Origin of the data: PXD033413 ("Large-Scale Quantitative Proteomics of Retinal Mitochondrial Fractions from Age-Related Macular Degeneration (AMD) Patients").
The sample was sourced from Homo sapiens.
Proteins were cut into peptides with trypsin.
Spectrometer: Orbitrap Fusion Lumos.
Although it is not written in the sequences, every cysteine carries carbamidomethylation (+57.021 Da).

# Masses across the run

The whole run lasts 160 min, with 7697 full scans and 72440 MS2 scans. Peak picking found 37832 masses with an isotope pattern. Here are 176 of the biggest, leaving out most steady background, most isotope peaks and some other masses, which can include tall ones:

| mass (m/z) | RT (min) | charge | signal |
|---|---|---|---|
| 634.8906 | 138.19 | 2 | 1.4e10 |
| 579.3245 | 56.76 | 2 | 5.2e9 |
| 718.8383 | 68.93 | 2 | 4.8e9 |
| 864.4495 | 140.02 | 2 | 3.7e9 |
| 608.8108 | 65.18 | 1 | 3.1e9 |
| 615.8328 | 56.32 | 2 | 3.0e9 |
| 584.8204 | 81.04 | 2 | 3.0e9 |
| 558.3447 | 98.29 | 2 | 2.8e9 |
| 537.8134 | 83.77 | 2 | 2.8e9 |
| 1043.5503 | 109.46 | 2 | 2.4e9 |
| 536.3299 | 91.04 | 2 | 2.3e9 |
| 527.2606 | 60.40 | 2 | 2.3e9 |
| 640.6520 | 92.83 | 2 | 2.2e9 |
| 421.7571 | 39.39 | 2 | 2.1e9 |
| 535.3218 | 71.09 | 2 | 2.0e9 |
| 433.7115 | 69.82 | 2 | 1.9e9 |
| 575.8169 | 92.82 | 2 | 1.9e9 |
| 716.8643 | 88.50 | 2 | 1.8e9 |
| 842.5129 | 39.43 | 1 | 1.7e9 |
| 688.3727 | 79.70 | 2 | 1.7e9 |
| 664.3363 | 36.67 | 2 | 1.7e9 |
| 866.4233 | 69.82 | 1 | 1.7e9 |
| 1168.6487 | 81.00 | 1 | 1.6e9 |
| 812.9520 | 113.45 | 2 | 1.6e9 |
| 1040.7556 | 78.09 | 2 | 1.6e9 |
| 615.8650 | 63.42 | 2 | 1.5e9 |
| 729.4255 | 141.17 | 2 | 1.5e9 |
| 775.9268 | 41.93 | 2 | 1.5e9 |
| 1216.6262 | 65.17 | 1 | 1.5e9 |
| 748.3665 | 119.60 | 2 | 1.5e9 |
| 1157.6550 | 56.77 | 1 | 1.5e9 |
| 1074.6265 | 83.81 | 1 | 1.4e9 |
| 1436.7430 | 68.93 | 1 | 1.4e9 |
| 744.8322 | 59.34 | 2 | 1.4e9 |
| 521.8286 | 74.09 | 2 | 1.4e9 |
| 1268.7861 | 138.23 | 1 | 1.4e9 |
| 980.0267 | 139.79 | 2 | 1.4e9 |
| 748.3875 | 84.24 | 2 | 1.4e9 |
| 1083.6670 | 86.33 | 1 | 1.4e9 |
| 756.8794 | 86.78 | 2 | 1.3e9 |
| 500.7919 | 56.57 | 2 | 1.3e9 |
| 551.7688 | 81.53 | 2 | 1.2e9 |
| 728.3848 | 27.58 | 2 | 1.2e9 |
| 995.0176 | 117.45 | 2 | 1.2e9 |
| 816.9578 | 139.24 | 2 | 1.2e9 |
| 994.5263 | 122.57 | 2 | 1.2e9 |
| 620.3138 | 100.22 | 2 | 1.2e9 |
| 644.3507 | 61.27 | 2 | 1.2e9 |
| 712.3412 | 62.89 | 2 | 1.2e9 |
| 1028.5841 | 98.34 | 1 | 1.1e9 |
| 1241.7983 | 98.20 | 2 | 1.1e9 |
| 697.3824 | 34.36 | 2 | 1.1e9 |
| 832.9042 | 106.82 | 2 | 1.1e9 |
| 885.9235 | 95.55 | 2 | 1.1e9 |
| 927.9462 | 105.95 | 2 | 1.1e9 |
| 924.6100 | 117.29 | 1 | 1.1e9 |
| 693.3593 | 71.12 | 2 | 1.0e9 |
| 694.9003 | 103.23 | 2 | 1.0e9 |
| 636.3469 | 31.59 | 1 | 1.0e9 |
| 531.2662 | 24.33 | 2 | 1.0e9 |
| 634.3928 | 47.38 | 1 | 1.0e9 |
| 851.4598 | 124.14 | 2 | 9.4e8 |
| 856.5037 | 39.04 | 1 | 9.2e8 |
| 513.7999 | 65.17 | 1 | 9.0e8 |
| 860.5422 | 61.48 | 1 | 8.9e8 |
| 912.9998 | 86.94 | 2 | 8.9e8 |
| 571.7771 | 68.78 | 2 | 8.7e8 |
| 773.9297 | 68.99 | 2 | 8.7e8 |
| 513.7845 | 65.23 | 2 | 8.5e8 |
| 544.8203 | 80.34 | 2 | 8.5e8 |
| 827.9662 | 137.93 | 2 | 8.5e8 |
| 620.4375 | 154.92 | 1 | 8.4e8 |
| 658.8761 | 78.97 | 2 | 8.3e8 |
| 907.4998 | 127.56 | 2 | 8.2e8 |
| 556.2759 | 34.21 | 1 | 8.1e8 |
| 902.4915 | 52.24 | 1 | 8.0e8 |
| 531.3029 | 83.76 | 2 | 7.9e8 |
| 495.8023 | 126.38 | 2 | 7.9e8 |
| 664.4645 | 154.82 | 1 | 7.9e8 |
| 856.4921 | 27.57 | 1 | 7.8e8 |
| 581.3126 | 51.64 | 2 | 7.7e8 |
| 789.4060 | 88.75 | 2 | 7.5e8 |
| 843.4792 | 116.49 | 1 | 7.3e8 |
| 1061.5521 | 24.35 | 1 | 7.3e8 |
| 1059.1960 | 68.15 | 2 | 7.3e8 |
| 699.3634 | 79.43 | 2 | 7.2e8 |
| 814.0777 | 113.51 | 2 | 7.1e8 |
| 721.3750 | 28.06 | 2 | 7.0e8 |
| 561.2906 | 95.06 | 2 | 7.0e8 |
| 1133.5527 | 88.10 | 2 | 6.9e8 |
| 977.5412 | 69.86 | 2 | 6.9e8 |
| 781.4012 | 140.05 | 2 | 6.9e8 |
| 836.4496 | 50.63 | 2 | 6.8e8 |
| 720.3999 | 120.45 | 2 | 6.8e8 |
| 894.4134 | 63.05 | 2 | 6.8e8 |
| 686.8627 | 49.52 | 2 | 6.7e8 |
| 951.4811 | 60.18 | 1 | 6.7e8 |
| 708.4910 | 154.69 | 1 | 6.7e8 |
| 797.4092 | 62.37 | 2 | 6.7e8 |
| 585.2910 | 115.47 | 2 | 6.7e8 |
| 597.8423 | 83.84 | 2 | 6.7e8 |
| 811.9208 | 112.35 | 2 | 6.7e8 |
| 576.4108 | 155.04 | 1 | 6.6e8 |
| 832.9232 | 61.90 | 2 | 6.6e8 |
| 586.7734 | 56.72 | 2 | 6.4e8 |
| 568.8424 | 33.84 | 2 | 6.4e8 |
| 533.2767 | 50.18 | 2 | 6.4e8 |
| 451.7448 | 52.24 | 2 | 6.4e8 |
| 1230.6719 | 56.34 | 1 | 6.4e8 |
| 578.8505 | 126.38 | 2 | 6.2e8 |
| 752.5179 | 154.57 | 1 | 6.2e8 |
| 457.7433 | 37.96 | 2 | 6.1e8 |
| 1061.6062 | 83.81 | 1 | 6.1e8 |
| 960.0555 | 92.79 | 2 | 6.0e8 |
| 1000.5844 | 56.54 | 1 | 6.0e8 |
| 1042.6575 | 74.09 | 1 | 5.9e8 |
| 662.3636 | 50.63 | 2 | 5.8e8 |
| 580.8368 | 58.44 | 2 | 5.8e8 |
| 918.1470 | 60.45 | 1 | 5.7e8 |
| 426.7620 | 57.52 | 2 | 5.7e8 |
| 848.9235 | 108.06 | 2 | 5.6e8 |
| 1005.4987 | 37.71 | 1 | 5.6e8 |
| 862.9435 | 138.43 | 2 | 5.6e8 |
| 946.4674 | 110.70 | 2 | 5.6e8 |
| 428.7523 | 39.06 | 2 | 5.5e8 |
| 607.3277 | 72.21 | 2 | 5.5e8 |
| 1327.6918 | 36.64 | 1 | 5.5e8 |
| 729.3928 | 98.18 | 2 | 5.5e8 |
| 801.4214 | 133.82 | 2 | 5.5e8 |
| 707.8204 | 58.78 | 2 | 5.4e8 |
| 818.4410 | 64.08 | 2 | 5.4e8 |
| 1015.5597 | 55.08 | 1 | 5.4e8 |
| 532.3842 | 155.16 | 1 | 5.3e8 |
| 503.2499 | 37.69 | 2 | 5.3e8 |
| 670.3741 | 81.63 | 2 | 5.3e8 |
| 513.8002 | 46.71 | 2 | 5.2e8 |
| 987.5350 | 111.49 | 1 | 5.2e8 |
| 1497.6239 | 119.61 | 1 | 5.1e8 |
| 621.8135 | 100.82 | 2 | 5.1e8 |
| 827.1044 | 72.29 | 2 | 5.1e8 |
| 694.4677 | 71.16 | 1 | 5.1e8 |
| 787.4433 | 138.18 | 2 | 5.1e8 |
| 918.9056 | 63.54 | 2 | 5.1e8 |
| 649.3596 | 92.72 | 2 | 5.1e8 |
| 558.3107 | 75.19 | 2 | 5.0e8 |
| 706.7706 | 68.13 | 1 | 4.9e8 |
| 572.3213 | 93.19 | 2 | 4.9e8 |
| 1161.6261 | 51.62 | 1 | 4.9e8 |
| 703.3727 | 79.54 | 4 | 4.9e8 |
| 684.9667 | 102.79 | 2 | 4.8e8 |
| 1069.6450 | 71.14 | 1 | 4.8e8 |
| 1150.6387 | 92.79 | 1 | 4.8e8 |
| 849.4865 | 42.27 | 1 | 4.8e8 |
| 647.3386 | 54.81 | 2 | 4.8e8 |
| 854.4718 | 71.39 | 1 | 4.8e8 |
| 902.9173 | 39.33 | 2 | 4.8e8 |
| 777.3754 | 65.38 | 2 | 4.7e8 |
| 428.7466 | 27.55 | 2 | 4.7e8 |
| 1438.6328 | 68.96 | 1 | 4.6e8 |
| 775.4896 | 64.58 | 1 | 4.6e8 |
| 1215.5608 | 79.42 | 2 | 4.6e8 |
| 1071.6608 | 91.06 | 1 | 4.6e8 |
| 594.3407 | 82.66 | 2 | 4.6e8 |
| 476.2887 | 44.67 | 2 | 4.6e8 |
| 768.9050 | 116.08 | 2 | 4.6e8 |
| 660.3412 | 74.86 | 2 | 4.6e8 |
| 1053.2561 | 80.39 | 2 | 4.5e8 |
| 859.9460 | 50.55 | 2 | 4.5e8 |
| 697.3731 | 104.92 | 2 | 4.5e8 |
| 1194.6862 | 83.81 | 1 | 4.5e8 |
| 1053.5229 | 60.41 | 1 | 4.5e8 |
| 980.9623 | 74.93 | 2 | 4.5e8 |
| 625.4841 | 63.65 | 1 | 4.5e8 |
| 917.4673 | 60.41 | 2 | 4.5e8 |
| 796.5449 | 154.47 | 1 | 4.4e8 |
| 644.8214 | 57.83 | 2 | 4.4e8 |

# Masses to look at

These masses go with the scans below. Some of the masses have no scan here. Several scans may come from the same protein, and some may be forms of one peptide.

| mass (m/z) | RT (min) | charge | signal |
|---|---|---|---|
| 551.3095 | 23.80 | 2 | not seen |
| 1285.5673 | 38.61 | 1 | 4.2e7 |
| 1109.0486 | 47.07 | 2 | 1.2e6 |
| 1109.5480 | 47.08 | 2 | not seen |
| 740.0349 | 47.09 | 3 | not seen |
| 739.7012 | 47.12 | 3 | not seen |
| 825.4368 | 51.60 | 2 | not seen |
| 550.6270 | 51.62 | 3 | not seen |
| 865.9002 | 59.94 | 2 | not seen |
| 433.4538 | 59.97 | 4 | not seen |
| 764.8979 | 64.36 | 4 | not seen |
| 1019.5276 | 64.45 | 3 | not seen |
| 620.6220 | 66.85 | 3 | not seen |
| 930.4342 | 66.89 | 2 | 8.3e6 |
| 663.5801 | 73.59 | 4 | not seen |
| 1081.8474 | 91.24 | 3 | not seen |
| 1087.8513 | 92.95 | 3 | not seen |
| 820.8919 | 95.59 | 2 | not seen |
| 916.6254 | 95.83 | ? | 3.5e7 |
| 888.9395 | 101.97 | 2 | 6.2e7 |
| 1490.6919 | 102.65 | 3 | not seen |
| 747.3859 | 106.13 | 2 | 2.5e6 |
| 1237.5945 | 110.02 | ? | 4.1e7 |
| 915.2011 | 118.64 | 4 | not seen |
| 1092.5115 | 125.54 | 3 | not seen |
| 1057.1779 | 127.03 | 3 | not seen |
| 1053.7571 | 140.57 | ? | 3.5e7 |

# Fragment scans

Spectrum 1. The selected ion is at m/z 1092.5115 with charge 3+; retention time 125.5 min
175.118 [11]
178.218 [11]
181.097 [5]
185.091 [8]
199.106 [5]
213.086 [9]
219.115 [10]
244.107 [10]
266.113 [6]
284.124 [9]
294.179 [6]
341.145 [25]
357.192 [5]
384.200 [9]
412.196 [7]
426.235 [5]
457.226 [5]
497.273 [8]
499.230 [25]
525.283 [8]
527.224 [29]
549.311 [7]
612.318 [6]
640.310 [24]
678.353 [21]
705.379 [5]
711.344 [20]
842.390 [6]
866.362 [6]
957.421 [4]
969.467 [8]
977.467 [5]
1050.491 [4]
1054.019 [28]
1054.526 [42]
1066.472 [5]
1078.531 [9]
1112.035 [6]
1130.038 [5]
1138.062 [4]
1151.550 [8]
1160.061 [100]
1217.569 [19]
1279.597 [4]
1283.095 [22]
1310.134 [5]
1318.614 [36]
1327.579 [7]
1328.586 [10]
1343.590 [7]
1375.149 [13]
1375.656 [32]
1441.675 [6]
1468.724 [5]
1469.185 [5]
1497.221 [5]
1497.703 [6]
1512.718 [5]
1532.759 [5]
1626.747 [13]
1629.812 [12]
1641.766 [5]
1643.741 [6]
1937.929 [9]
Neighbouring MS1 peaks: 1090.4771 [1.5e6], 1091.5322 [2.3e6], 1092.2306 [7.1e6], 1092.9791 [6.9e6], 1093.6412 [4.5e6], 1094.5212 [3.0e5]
Best candidate: DPAGWLAMDPDSGQVTAVGTLDREDEQFVR 0.90
Labelled peaks:
175.118,y1
185.091,a2
213.086,b2
244.107,internal GW
266.113,b3-H2O
284.124,b3
341.145,b4
357.192,internal GWL
412.196,internal PAGW
499.230,a5
525.283,internal PAGWL
527.224,b5
549.311,y4
640.310,b6
678.353,y5
711.344,b7
842.390,b8
957.421,b9
1054.019,y19^2
1054.526,y19^2 13C
1078.531,y8
1151.550,y21-NH3^2
1160.061,y21^2
1217.569,y22^2
1283.095,y23^2
1318.614,y24^2
1375.149,y25^2
1375.656,y25^2 13C

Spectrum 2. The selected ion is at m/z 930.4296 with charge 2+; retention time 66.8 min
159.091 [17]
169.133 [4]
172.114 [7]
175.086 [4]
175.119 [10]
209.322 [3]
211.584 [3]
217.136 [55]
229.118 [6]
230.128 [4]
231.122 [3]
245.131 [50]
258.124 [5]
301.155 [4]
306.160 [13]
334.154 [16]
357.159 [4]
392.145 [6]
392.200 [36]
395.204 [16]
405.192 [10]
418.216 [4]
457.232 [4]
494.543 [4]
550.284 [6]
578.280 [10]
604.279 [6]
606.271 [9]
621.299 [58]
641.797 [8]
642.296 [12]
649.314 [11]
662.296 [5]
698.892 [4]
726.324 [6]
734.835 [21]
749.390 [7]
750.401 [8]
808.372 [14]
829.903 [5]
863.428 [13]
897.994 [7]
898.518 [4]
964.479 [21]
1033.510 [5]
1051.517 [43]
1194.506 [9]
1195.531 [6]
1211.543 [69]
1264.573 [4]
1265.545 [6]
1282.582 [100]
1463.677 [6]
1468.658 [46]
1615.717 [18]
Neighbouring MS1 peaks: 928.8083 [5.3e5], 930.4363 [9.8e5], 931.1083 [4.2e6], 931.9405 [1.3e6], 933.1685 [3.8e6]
Best candidate: MLFWACSTNKPEGYR 0.99
Labelled peaks:
159.091,imm. W
175.119,y1
217.136,a2
230.128,internal WA-CO
245.131,b2
258.124,internal WA
306.160,internal FW-CO
334.154,internal FW
392.200,b3
395.204,y3
405.192,internal FWA
550.284,a4
578.280,b4
604.279,y5-NH3
606.271,y10^2
621.299,y5
641.797,y11^2
642.296,y11^2 13C
649.314,b5
726.324,y12-NH3^2
734.835,y12^2
749.390,y6
808.372,y13^2
863.428,y7
964.479,y8
1033.510,y9-H2O
1051.517,y9
1194.506,y10-NH3
1211.543,y10
1264.573,y11-H2O
1265.545,y11-NH3
1282.582,y11
1468.658,y12
1615.717,y13

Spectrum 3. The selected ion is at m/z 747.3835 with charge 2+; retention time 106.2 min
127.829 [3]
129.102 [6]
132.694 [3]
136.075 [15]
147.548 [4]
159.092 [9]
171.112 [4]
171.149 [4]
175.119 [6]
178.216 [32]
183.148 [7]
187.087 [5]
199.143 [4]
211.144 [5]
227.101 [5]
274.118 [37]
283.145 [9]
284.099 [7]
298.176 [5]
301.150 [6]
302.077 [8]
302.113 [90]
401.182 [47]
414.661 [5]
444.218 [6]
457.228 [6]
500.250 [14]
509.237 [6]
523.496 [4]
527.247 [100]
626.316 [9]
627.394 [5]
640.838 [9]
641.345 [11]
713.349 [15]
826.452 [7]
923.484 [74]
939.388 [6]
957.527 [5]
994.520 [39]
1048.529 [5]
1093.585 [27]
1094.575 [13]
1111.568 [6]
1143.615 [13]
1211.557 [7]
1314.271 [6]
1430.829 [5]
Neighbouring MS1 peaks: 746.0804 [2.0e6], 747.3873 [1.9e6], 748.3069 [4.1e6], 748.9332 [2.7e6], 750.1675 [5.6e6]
Best candidate: DWVVAPISVPEN[-17.0265]GK 0.70 or something unlisted 0.30
Labelled peaks:
129.102,y1-H2O
159.092,imm. W
171.112,internal VA
171.149,internal VV-CO
183.148,internal PI-CO
199.143,internal VV
211.144,internal PI
227.101,internal PE
274.118,a2
284.099,b2-H2O
298.176,internal PIS
301.150,y3
302.113,b2
401.182,b3
500.250,b4
509.237,y5-H2O
527.247,y5
626.316,y6
713.349,y7
923.484,y9
994.520,y10
1093.585,y11

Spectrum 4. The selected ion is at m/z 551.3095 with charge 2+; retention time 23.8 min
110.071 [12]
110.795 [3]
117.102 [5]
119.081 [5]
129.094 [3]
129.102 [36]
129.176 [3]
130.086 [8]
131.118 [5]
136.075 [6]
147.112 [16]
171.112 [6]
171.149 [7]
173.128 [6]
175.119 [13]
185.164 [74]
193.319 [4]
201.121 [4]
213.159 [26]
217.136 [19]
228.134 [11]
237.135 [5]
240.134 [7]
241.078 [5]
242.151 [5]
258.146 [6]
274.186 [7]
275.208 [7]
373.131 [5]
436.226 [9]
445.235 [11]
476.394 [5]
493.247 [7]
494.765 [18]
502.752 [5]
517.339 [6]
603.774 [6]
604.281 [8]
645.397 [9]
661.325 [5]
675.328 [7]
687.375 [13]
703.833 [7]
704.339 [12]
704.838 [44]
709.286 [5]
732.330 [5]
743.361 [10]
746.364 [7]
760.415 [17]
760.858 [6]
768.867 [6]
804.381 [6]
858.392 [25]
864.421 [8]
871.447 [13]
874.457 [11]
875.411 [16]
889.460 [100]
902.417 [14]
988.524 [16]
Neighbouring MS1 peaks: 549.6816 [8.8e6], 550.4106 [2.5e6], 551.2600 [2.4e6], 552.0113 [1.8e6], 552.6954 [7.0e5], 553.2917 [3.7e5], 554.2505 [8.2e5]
Best candidate: LVEDQEKLK 0.99
Labelled peaks:
129.102,y1-H2O
130.086,y1-NH3
147.112,y1
185.164,a2
213.159,b2
240.134,internal EK-H2O
258.146,internal EK
436.226,y7-H2O^2
445.235,y7^2
494.765,y8^2
517.339,y4
645.397,y5
760.415,y6
871.447,y7-H2O
889.460,y7
988.524,y8

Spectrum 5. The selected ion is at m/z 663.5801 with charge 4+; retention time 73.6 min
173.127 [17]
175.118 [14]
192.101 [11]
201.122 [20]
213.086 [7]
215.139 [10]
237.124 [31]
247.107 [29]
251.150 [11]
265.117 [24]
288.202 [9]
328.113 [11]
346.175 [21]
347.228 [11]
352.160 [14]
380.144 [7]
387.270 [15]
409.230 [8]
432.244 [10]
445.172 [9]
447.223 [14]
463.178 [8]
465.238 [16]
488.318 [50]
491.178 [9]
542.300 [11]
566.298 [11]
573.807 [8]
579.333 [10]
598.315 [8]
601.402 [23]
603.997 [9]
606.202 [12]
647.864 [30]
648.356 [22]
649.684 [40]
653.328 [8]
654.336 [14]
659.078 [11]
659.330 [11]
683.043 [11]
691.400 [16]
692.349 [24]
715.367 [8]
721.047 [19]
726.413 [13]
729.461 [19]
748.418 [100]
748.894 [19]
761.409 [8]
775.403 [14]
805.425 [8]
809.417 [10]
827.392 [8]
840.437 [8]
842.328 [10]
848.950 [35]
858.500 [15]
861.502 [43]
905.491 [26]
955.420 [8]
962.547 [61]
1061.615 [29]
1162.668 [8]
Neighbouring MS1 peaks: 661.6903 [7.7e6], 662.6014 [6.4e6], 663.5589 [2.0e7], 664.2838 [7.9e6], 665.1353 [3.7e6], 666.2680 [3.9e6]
Best candidate: [-17.0265]-QDTYDVHLSLSDHGNKEQLTVIR 0.99
Labelled peaks:
173.127,internal LS-CO
175.118,y1
201.122,internal LS
215.139,internal LT
237.124,internal TY-CO
247.107,internal TY-H2O
251.150,internal HL
265.117,internal TY
288.202,y2
328.113,b3
352.160,internal DVH
380.144,internal DTY
387.270,y3
432.244,y11^3
463.178,a4
488.318,y4
491.178,b4
566.298,y15^3
579.333,y10^2
601.402,y5
603.997,y16^3
606.202,b5
647.864,y11^2
649.684,y17^3
659.078,prec-H2O^4
659.330,prec-NH3^4
721.047,y19^3
729.461,y6
748.894,y13^2
775.403,y20^3
840.437,y15-NH3^2
842.328,b7
848.950,y15^2
858.500,y7
905.491,y16^2
955.420,b8

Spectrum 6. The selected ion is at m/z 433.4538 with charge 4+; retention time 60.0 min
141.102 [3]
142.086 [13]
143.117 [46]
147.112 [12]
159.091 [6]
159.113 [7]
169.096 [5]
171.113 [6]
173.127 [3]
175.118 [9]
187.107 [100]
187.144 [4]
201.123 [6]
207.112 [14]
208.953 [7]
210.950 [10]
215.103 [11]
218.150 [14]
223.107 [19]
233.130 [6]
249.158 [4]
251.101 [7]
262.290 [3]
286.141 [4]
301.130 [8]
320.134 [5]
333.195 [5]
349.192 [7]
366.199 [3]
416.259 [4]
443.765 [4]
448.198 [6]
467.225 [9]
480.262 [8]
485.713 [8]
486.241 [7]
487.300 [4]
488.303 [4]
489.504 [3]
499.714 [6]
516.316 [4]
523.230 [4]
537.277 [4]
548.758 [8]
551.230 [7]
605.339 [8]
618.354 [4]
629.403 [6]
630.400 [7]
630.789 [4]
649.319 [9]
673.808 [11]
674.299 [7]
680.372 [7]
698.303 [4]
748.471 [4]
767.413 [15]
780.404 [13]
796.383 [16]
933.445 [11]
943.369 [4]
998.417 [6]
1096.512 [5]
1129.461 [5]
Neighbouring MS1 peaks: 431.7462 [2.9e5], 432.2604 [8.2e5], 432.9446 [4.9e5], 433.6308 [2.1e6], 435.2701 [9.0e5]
Best candidate: DVAVSYYHFYHMAK 0.99
Labelled peaks:
147.112,y1
187.107,a2
201.123,y2-NH3
215.103,b2
218.150,y2
286.141,b3
349.192,y3
448.198,internal YHF
467.225,y7^2
548.758,y8^2
551.230,internal SYYH
649.319,y5
673.808,y10^2
796.383,y6
933.445,y7
1096.512,y8

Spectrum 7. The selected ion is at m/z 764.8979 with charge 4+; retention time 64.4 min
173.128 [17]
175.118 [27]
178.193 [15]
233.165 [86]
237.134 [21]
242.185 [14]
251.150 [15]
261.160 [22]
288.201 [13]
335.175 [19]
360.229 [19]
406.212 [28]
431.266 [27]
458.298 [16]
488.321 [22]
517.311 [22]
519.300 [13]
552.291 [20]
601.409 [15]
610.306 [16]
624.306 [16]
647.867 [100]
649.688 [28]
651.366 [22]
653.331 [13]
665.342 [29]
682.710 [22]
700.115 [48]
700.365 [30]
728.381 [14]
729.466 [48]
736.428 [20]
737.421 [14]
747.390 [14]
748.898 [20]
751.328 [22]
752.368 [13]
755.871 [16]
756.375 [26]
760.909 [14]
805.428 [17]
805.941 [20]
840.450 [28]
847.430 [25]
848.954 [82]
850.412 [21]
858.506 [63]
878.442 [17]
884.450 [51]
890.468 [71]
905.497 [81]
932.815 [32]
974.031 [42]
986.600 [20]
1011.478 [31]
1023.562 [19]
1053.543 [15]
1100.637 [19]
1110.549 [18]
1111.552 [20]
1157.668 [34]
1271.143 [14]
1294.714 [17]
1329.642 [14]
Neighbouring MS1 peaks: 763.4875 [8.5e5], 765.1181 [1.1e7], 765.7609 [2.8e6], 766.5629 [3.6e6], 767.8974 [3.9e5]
Against scan 5, this peptide measures about 405.27 Da heavier. Recurring here: that scan's y5, y6, y7, y11^2, y13^2, y15^2, y16^2 and y17^3. Moved by the same mass: that scan's b5 to 1011.478 (b8 here).
Best candidate: FLKQDTYDVHLSLSDHGNKEQLTVIR 0.99
Labelled peaks:
175.118,y1
233.165,a2
237.134,internal VH
242.185,internal LK
251.150,internal HL
261.160,b2
288.201,y2
488.321,y4
517.311,b4
601.409,y5
624.306,b10^2
647.867,y11^2
649.688,y17^3
682.710,y18^3
729.466,y6
748.898,y13^2
805.428,y14^2
840.450,y15-NH3^2
847.430,y22^3
848.954,y15^2
858.506,y7
878.442,b7-H2O
905.497,y16^2
932.815,y24^3
974.031,y17^2
986.600,y8
1011.478,b8
1023.562,y18^2
1100.637,y9
1110.549,b9
1111.552,b9 13C
1157.668,y10
1294.714,y11

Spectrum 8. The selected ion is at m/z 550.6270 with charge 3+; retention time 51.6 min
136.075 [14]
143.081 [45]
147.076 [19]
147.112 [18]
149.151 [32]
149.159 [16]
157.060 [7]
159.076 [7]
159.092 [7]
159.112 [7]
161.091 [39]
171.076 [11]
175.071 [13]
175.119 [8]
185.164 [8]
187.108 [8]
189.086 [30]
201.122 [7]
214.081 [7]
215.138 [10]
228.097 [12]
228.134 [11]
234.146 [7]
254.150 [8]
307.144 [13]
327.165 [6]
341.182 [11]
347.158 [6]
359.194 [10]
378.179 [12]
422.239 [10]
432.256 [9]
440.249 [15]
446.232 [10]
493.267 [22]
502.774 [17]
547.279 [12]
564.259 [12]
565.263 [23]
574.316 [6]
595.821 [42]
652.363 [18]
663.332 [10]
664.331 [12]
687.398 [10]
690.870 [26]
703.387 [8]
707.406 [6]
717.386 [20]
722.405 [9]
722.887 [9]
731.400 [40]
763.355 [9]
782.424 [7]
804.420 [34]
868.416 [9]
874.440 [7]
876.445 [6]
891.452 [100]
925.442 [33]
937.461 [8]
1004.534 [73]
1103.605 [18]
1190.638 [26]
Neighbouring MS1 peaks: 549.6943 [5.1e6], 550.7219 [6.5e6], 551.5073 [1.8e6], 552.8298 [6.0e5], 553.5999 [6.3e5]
Best candidate: STGTISVISSGLDREK 0.99
Labelled peaks:
147.076,internal SS-CO
147.112,y1
157.060,internal SS-H2O
159.076,internal TG
159.112,internal SV-CO
161.091,a2
171.076,b2-H2O
175.071,internal SS
187.108,internal SV
189.086,b2
201.122,internal IS
215.138,internal TI
228.097,b3-H2O
347.158,b4
359.194,y6^2
432.256,y3
446.232,y8^2
502.774,y9^2
547.279,b6
595.821,y11^2
652.363,y12^2
717.386,y6
722.887,y14-NH3^2
731.400,y14^2
804.420,y7
891.452,y8
1004.534,y9
1103.605,b12
1190.638,y11

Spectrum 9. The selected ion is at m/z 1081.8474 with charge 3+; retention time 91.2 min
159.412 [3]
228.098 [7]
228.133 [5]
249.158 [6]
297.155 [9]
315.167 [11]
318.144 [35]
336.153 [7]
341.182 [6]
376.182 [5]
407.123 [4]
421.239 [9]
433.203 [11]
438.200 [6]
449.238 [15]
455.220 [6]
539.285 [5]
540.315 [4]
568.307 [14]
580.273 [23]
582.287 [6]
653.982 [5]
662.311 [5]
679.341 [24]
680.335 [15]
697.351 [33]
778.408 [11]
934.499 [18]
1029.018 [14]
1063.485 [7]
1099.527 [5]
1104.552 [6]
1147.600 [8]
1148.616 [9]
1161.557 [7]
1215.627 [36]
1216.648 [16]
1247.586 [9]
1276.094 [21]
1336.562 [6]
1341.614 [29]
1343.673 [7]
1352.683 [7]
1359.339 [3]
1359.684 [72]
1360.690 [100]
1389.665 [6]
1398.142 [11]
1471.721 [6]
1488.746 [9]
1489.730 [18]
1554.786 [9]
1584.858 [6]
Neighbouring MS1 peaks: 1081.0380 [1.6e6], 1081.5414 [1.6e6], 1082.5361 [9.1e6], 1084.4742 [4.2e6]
Best candidate: ATYLIMGGDD[-18.0106]GDHFTITTHPESNQGILTTR 0.15 or ATYLIMGGDDGD[-18.0106]HFTITTHPESNQGILTTR 0.15 or ATYLIMGGDDGDHFT[-18.0106]ITTHPESNQGILTTR 0.05 or something unlisted 0.65
Labelled peaks for the first candidate:
318.144,b3-H2O
336.153,b3
449.238,b4
1063.485,b20^2
1161.557,y21^2
1215.627,y11
1247.586,y23^2
1276.094,y24^2
1341.614,y25^2
1352.683,y12
1398.142,y26^2
1554.786,y14

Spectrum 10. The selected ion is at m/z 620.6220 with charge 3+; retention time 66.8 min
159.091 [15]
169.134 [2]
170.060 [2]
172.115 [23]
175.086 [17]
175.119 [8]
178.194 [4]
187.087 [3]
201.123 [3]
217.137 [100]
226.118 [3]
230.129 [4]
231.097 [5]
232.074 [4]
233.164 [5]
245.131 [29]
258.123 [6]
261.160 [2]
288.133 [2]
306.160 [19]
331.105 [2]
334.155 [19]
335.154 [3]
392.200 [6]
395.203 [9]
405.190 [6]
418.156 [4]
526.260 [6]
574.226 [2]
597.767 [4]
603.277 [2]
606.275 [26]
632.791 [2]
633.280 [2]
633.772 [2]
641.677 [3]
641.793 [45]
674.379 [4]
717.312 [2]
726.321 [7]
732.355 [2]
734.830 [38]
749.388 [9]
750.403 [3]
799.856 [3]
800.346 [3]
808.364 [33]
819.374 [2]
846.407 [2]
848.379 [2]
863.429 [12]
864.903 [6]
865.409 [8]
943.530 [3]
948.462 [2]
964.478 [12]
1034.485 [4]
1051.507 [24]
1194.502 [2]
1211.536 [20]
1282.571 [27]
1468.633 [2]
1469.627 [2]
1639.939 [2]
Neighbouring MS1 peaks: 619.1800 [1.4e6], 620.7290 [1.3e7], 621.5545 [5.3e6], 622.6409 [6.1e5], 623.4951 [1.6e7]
Same neutral mass as scan 2, in a different charge state and at about the same time. Recurring here: that scan's y9, y10, y10^2, y11, y11^2, y12, y12^2 and y13^2.
Best candidate: MLFWACSTNKPEGYR 0.99
Labelled peaks:
159.091,imm. W
175.119,y1
217.137,a2
230.129,internal WA-CO
232.074,internal AC
233.164,internal LF-CO
245.131,b2
258.123,internal WA
261.160,internal LF
306.160,internal FW-CO
334.155,internal FW
392.200,b3
395.203,y3
405.190,internal FWA
526.260,y9^2
597.767,y10-NH3^2
603.277,y5-H2O
606.275,y10^2
632.791,y11-H2O^2
633.280,y11-NH3^2
641.793,y11^2
726.321,y12-NH3^2
732.355,y6-NH3
734.830,y12^2
749.388,y6
799.856,y13-NH3^2
808.364,y13^2
846.407,y7-NH3
863.429,y7
864.903,y14^2
865.409,y14^2 13C
964.478,y8
1034.485,y9-NH3
1051.507,y9
1194.502,y10-NH3
1211.536,y10
1282.571,y11
1468.633,y12
1469.627,y12 13C

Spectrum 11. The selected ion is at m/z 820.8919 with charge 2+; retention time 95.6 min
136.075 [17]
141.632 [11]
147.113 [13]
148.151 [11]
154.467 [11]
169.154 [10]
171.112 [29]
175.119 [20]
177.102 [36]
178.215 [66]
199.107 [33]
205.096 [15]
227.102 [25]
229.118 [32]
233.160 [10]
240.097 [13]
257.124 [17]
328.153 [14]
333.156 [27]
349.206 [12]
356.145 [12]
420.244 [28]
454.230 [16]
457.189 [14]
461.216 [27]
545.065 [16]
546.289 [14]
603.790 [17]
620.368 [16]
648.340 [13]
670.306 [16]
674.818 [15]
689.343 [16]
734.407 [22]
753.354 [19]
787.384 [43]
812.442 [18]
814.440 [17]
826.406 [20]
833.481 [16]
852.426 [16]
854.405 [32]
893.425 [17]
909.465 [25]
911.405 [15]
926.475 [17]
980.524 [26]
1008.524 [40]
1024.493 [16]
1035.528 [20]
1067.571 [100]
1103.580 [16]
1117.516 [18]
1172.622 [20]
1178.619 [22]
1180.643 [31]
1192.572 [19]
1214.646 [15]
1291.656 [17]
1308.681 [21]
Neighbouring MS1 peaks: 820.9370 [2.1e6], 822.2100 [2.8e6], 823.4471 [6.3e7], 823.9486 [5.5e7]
Best candidate: unknown
Several fragments fit a peptide of similar m/z: GFQQISFVNSIATTK, 2+, precursor 820.93. Ions: y1 147.113, b2 205.096, b3 333.156, y3 349.206, y4 420.244, b4 461.216, y7 734.407, y10 1067.571

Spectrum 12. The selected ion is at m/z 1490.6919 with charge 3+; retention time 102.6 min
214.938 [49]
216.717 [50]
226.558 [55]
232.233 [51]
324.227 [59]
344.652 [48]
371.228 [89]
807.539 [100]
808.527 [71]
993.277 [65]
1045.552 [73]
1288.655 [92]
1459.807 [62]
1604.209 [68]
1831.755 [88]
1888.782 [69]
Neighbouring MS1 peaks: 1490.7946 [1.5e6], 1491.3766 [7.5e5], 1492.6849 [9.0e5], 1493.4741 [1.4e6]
Best candidate: IKEPLLLPEDDTRDNVFYYGEEGGGEEDQDYDITQLHR with an M+1 precursor 0.60 or something unlisted 0.40
Labelled peaks:
324.227,internal PLL
371.228,b3
807.539,b7
1045.552,y8
1831.755,y31^2

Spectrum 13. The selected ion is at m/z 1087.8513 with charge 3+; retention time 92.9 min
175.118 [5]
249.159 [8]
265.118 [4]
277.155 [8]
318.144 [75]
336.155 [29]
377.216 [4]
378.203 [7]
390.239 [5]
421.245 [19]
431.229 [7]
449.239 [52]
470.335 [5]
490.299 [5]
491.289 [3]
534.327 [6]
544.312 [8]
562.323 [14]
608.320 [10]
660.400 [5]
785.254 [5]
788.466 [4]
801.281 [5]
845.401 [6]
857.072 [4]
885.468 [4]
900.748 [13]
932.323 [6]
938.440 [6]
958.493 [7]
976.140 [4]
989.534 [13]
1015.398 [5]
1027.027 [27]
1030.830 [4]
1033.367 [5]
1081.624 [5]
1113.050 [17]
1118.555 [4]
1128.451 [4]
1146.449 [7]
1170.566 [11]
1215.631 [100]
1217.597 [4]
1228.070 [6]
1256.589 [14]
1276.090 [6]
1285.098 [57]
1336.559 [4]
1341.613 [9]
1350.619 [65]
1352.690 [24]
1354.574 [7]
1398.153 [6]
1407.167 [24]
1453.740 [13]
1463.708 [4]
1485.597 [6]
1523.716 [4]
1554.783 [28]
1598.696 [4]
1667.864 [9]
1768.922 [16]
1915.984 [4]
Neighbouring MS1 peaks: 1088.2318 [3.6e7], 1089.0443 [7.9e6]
Best candidate: ATYLIMGGDDGDHFTITTHPESNQGILTTR 0.99
Labelled peaks:
175.118,y1
249.159,internal YL-CO
265.118,internal TY
277.155,internal YL
318.144,b3-H2O
336.155,b3
377.216,y3
378.203,internal TYL
390.239,internal YLI
421.245,a4
431.229,b4-H2O
449.239,b4
490.299,y4
491.289,internal TYLI
534.327,a5
544.312,b5-H2O
562.323,b5
608.320,y11^2
660.400,y6
788.466,y7
958.493,y17^2
976.140,y27^3
989.534,y9
1027.027,y18^2
1113.050,y20^2
1170.566,y21^2
1215.631,y11
1228.070,y22^2
1256.589,y23^2
1276.090,y24-H2O^2
1285.098,y24^2
1341.613,y25-H2O^2
1350.619,y25^2
1352.690,y12
1398.153,y26-H2O^2
1407.167,y26^2
1453.740,y13
1463.708,y27^2
1554.783,y14
1667.864,y15
1768.922,y16
1915.984,y17

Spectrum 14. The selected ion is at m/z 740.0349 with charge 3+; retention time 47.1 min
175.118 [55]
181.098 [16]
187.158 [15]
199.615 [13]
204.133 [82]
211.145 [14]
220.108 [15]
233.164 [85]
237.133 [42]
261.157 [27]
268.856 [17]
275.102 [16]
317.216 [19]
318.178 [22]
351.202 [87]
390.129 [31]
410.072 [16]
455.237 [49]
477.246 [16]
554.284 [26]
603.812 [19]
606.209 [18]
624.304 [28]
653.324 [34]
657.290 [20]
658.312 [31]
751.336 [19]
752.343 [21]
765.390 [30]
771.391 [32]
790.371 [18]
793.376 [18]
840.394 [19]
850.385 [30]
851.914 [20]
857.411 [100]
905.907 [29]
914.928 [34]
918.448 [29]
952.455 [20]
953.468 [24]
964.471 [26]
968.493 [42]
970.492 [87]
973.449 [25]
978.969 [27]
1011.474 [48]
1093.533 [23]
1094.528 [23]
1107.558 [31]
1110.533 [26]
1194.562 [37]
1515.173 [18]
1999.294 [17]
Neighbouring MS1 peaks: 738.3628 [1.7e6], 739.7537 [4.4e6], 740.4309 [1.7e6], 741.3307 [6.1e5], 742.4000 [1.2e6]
Best candidate: FLKQDTYDVHLSLSDHGNK with an M+1 precursor 0.99
Labelled peaks:
233.164,a2
237.133,internal VH
261.157,b2
318.178,y3
455.237,y4
477.246,y9-NH3^2
554.284,y10^2
603.812,y11^2
624.304,b10^2
657.290,y6
793.376,y14^2
840.394,y8-NH3
857.411,y8
905.907,y16-H2O^2
914.928,y16^2
953.468,y9-NH3
970.492,y9
978.969,b17^2
1011.474,b8
1093.533,b9-NH3
1094.528,b9-NH3 13C
1107.558,y10
1110.533,b9

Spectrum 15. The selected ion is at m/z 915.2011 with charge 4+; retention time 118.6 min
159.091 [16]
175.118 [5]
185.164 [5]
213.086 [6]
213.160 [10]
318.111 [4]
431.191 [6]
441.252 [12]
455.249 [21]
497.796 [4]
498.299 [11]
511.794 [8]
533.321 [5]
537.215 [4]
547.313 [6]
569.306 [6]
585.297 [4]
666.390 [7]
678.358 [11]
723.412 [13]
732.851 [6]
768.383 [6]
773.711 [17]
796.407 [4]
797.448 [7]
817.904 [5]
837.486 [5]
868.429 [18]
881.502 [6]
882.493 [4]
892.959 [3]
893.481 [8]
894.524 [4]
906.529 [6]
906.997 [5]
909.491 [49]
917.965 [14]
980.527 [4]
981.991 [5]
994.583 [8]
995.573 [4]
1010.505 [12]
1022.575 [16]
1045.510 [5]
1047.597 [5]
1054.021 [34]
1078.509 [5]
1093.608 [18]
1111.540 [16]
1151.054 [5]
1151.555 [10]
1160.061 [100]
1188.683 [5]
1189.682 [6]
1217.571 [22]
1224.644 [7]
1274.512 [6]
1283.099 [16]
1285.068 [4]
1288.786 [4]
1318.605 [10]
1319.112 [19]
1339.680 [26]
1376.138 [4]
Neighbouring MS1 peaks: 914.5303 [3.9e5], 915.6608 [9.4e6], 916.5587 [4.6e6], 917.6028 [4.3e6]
Relative to scan 1, this peptide measures about 382.26 Da heavier. Recurring here: scan 1's y1, y5, y8, y19^2, y21^2, y22^2, y23^2 and y24^2. Shifted by that mass: scan 1's b3 to 666.390 (b6 here), b4 to 723.412 (b7 here), b5 to 909.491 (b8 here), b6 to 1022.575 (b9 here), b7 to 1093.608 (b10 here).
Best candidate: ILRDPAGWLAMDPDSGQVTAVGTLDREDEQFVR 0.99
Labelled peaks:
159.091,imm. W
175.118,y1
213.086,internal DP
318.111,internal AMD
431.191,internal LAMD
455.249,b8^2
498.299,b4
511.794,b9^2
547.313,b10^2
666.390,b6
678.358,y5
723.412,b7
732.851,y12^2
773.711,y21^3
817.904,y14^2
868.429,y15^2
881.502,a8
909.491,b8
917.965,y16^2
981.991,y17^2
994.583,a9
1010.505,y18^2
1022.575,b9
1045.510,y19-NH3^2
1054.021,y19^2
1078.509,y8
1093.608,b10
1111.540,y20^2
1151.054,y21-H2O^2
1151.555,y21-NH3^2
1160.061,y21^2
1217.571,y22^2
1224.644,b11
1283.099,y23^2
1318.605,y24^2
1319.112,y24^2 13C
1339.680,b12

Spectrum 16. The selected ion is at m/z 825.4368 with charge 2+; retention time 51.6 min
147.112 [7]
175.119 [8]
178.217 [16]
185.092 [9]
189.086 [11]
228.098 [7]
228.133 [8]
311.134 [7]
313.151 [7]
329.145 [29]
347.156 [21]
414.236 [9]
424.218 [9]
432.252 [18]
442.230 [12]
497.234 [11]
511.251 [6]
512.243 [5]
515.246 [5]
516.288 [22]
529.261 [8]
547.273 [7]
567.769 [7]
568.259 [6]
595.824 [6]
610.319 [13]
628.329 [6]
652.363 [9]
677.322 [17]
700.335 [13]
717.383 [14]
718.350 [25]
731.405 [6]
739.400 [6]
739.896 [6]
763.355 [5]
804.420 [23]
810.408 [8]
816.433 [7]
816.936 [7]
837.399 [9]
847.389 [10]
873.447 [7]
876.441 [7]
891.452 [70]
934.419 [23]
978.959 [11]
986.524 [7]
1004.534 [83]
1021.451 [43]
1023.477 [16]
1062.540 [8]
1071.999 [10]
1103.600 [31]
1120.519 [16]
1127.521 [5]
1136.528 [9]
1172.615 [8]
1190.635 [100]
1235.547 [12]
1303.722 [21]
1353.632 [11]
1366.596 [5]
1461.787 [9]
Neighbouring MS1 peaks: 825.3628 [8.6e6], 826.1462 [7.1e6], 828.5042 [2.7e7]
The same neutral mass as scan 8, in a different charge state and at about the same time. Shared peaks include that scan's y6, y7, y8, y9, y11, y11^2, y12^2 and y14^2.
Best candidate: STGTISVISSGLDREK 0.99
Labelled peaks:
147.112,y1
189.086,b2
228.098,b3-H2O
329.145,b4-H2O
347.156,b4
432.252,y3
442.230,b5-H2O
529.261,b6-H2O
547.273,b6
595.824,y11^2
628.329,b7-H2O
652.363,y12^2
717.383,y6
731.405,y14^2
804.420,y7
816.433,prec-H2O^2
816.936,prec-H2O^2 13C
873.447,y8-H2O
891.452,y8
986.524,y9-H2O
1004.534,y9
1103.600,b12
1172.615,y11-H2O
1190.635,y11
1303.722,y12
1461.787,y14
Likely interfering peptide: TTQWHRPSLMDVSSESDNNIR, 3+, precursor 825.05. Ions: y1 175.119, y4 516.288, y6 718.350, y7 847.389, y8 934.419, y9 1021.451, y10 1120.519, y11 1235.547, b11 1353.632, y12 1366.596

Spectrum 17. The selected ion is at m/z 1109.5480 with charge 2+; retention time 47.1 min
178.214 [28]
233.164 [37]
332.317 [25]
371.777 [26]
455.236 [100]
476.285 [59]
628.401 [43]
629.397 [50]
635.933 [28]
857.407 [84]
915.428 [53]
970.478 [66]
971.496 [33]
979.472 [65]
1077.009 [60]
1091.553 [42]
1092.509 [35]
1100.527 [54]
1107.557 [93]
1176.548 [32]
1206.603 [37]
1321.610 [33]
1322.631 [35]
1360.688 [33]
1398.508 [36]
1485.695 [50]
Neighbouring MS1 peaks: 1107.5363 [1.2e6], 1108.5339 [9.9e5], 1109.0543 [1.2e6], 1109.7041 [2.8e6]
Best candidate: FLKQDTYDVHLSLSDHGNK with an M+1 precursor 0.90
Labelled peaks:
233.164,a2
455.236,y4
857.407,y8
970.478,y9
1100.527,prec-NH3^2
1107.557,y10
1206.603,y11
1360.688,b11

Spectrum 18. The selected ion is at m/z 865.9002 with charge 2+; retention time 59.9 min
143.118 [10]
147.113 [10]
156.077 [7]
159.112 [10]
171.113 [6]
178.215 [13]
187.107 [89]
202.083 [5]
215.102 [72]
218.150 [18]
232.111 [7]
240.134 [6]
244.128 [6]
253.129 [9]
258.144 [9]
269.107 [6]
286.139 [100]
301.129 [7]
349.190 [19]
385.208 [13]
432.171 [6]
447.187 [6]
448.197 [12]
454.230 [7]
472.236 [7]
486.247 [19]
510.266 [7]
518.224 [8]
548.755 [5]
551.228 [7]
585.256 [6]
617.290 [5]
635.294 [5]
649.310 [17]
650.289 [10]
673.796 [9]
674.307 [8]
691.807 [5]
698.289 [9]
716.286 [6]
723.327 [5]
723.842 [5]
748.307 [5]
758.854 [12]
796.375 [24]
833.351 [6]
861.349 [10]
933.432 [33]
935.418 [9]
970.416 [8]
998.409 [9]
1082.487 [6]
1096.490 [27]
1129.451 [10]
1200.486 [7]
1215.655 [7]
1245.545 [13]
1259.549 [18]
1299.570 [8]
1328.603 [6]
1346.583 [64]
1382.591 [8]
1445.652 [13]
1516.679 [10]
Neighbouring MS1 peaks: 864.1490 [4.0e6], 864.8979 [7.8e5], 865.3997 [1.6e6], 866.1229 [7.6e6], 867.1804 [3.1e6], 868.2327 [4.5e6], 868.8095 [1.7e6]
The same neutral mass as scan 6, at another charge and at about the same time. The peaks in common include that scan's y2, y3, y5, y6, y7, y8, y8^2 and y10^2.
Best candidate: DVAVSYYHFYHMAK 0.99
Labelled peaks:
143.118,internal VA-CO
147.113,y1
171.113,internal VA
187.107,a2
215.102,b2
218.150,y2
258.144,a3
286.139,b3
301.129,internal YH
349.190,y3
385.208,b4
448.197,internal YHF
454.230,b5-H2O
472.236,b5
486.247,y4
548.755,y8^2
585.256,internal HFYH
617.290,b6-H2O
635.294,b6
649.310,y5
673.796,y10^2
691.807,b11^2
723.327,y11^2
748.307,b12-H2O^2
758.854,y12^2
796.375,y6
933.432,y7
935.418,b8
1082.487,b9
1096.490,y8
1245.545,b10
1259.549,y9
1328.603,y10-H2O
1346.583,y10
1382.591,b11
1445.652,y11
1516.679,y12

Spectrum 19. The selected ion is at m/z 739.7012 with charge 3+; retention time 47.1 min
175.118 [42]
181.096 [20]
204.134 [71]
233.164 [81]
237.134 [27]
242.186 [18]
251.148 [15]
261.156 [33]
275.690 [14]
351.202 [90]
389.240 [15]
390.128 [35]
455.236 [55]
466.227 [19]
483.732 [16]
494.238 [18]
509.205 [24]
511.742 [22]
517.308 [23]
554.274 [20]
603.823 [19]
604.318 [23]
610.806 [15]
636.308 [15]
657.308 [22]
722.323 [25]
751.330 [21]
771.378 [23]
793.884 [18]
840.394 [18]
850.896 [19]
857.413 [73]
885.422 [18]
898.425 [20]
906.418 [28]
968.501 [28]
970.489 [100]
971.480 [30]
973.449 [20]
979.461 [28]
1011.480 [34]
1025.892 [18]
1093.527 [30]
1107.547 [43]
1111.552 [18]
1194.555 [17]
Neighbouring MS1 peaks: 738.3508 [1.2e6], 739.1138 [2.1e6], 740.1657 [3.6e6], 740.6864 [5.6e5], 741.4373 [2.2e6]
Compared with scan 7, the neutral mass is about 839.48 Da lighter. The peaks in common include scan 7's b2, b4 and b8. Moved by the same mass, divided by the ion's charge: that scan's y11 to 455.236 (y4 here), y18^2 to 603.823 (y11^2 here).
Best candidate: FLKQDTYDVHLSLSDHGNK 0.90
Labelled peaks:
233.164,a2
237.134,internal VH
242.186,internal LK
251.148,internal HL
261.156,b2
455.236,y4
517.308,b4
554.274,y10^2
603.823,y11^2
840.394,y8-NH3
850.896,y15^2
857.413,y8
906.418,y16-NH3^2
970.489,y9
1011.480,b8
1093.527,b9-NH3
1107.547,y10

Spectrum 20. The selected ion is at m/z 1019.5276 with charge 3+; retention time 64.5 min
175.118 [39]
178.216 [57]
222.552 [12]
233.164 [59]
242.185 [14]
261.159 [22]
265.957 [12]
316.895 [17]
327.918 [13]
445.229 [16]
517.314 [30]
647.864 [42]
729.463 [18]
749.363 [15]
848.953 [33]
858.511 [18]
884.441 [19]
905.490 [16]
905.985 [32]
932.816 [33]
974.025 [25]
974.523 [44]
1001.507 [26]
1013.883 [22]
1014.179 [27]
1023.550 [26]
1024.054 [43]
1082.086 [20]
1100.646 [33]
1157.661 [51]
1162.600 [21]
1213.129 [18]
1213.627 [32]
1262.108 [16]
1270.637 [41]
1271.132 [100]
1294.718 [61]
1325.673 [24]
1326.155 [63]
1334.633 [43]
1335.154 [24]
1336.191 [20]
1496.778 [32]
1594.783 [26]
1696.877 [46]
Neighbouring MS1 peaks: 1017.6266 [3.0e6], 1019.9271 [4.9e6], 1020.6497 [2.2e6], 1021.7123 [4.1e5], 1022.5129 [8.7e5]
Same neutral mass as scan 7, in a different charge state and at about the same time. The peaks in common include that scan's y10, y11, y11^2, y15^2, y16^2, y17^2, y18^2 and y24^3.
Best candidate: FLKQDTYDVHLSLSDHGNKEQLTVIR 0.99
Labelled peaks:
175.118,y1
233.164,a2
242.185,internal LK
261.159,b2
517.314,b4
647.864,y11^2
729.463,y6
848.953,y15^2
858.511,y7
905.490,y16^2
905.985,y16^2 13C
932.816,y24^3
974.025,y17^2
974.523,y17^2 13C
1023.550,y18^2
1024.054,y18^2 13C
1100.646,y9
1157.661,y10
1162.600,y20^2
1213.129,y21^2
1213.627,y21^2 13C
1262.108,y22-NH3^2
1270.637,y22^2
1271.132,y22^2 13C
1294.718,y11
1325.673,y23-H2O^2
1326.155,y23-NH3^2
1496.778,y13
1696.877,y15

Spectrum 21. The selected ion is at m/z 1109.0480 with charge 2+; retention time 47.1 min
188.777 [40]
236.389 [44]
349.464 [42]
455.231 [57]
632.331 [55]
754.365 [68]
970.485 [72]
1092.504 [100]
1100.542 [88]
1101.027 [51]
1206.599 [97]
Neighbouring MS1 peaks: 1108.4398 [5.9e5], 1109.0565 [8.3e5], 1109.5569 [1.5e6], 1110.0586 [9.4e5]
Best candidate: FLKQDTYDVHLSLSDHGNK 0.60 or something unlisted 0.40
Labelled peaks:
455.231,y4
632.331,b5
970.485,y9
1100.542,prec-NH3^2
1206.599,y11

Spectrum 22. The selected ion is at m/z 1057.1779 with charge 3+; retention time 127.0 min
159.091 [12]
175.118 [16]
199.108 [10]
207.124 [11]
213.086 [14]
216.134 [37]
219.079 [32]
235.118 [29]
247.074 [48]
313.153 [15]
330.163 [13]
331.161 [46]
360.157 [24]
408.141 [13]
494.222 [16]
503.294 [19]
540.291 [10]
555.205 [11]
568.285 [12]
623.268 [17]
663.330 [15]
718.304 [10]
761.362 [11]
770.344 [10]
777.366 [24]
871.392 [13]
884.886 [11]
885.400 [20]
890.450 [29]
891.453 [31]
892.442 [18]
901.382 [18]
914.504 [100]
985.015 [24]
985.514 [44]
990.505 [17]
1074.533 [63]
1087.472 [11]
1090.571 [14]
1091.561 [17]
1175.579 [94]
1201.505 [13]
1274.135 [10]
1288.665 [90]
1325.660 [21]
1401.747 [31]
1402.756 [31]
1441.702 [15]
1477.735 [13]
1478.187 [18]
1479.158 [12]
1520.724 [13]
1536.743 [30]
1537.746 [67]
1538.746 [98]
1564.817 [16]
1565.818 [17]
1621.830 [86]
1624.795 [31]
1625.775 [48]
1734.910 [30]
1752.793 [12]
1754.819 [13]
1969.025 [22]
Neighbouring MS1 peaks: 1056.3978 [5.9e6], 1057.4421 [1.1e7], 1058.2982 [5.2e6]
Best candidate: SKDYEFMWNPHLGYILTCPSNLGTGLR 0.99
Labelled peaks:
159.091,imm. W
175.118,y1
199.108,b2-NH3
207.124,internal PH-CO
216.134,b2
235.118,internal PH
313.153,b3-H2O
331.161,b3
408.141,internal DYE
494.222,b4
503.294,y5
555.205,internal DYEF
568.285,internal PHLGY
623.268,b5
718.304,b11^2
770.344,b6
884.886,b14^2
901.382,b7
914.504,y9
985.015,y18^2
985.514,y18^2 13C
1074.533,y10
1175.579,y11
1201.505,b9
1274.135,y22^2
1288.665,y12
1401.747,y13
1402.756,y13 13C
1564.817,y14
1565.818,y14 13C
1621.830,y15
1734.910,y16
1969.025,y18
Likely interfering peptide: DMLESPDFSTVLNTCLNR, 2+, precursor 1056.49. Ions: b2 247.074, b3 360.157, y6 777.366, y7 890.450, y9 1090.571, y13 1536.743

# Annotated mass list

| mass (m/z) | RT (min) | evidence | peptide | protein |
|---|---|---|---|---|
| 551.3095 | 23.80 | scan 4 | LVEDQEKLK | BCAP29 |
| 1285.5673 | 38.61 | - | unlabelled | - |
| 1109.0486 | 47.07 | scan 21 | FLKQDTYDVHLSLSDHGNK (uncertain) | CDH3, if the peptide is right |
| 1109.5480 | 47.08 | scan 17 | FLKQDTYDVHLSLSDHGNK with an M+1 precursor | CDH3 |
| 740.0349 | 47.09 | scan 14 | FLKQDTYDVHLSLSDHGNK with an M+1 precursor | CDH3 |
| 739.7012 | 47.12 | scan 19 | FLKQDTYDVHLSLSDHGNK | CDH3 |
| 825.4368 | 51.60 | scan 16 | STGTISVISSGLDREK | CDH3 |
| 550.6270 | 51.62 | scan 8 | STGTISVISSGLDREK | CDH3 |
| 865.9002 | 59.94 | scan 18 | DVAVSYYHFYHMAK | SULT1A1 (or a close relative) |
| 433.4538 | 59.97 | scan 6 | DVAVSYYHFYHMAK | SULT1A1 (or a close relative) |
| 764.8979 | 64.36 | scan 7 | FLKQDTYDVHLSLSDHGNKEQLTVIR | CDH3 |
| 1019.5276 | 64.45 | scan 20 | FLKQDTYDVHLSLSDHGNKEQLTVIR | CDH3 |
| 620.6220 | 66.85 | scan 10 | MLFWACSTNKPEGYR | FAF2 |
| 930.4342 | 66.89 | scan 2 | MLFWACSTNKPEGYR | FAF2 |
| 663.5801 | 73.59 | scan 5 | [-17.0265]-QDTYDVHLSLSDHGNKEQLTVIR | CDH3 |
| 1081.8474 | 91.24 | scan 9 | ATYLIMGGDD[-18.0106]GDHFTITTHPESNQGILTTR (only a guess) | CDH3, if the peptide is right |
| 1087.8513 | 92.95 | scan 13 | ATYLIMGGDDGDHFTITTHPESNQGILTTR | CDH3 |
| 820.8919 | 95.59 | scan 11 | unlabelled | - |
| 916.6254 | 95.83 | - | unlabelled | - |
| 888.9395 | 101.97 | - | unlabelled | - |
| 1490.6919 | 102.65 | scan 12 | IKEPLLLPEDDTRDNVFYYGEEGGGEEDQDYDITQLHR with an M+1 precursor (uncertain) | CDH3, if the peptide is right |
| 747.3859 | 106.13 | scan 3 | DWVVAPISVPEN[-17.0265]GK (uncertain) | CDH3, if the peptide is right |
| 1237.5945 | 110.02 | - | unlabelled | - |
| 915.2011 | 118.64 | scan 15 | ILRDPAGWLAMDPDSGQVTAVGTLDREDEQFVR | CDH3 |
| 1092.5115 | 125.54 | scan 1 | DPAGWLAMDPDSGQVTAVGTLDREDEQFVR | CDH3 |
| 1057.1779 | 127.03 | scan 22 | SKDYEFMWNPHLGYILTCPSNLGTGLR | CKB |
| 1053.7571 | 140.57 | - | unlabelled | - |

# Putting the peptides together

- Scans 1, 5, 7, 8, 13, 14, 15, 16, 17, 19 and 20: 7 peptides of Cadherin-3 (CDH3, P22223). These scans cover residues 275-290, 364-393, 478-510 and 609-634 of its 829 residues. Scans 3, 9, 12 and 21 may belong here too.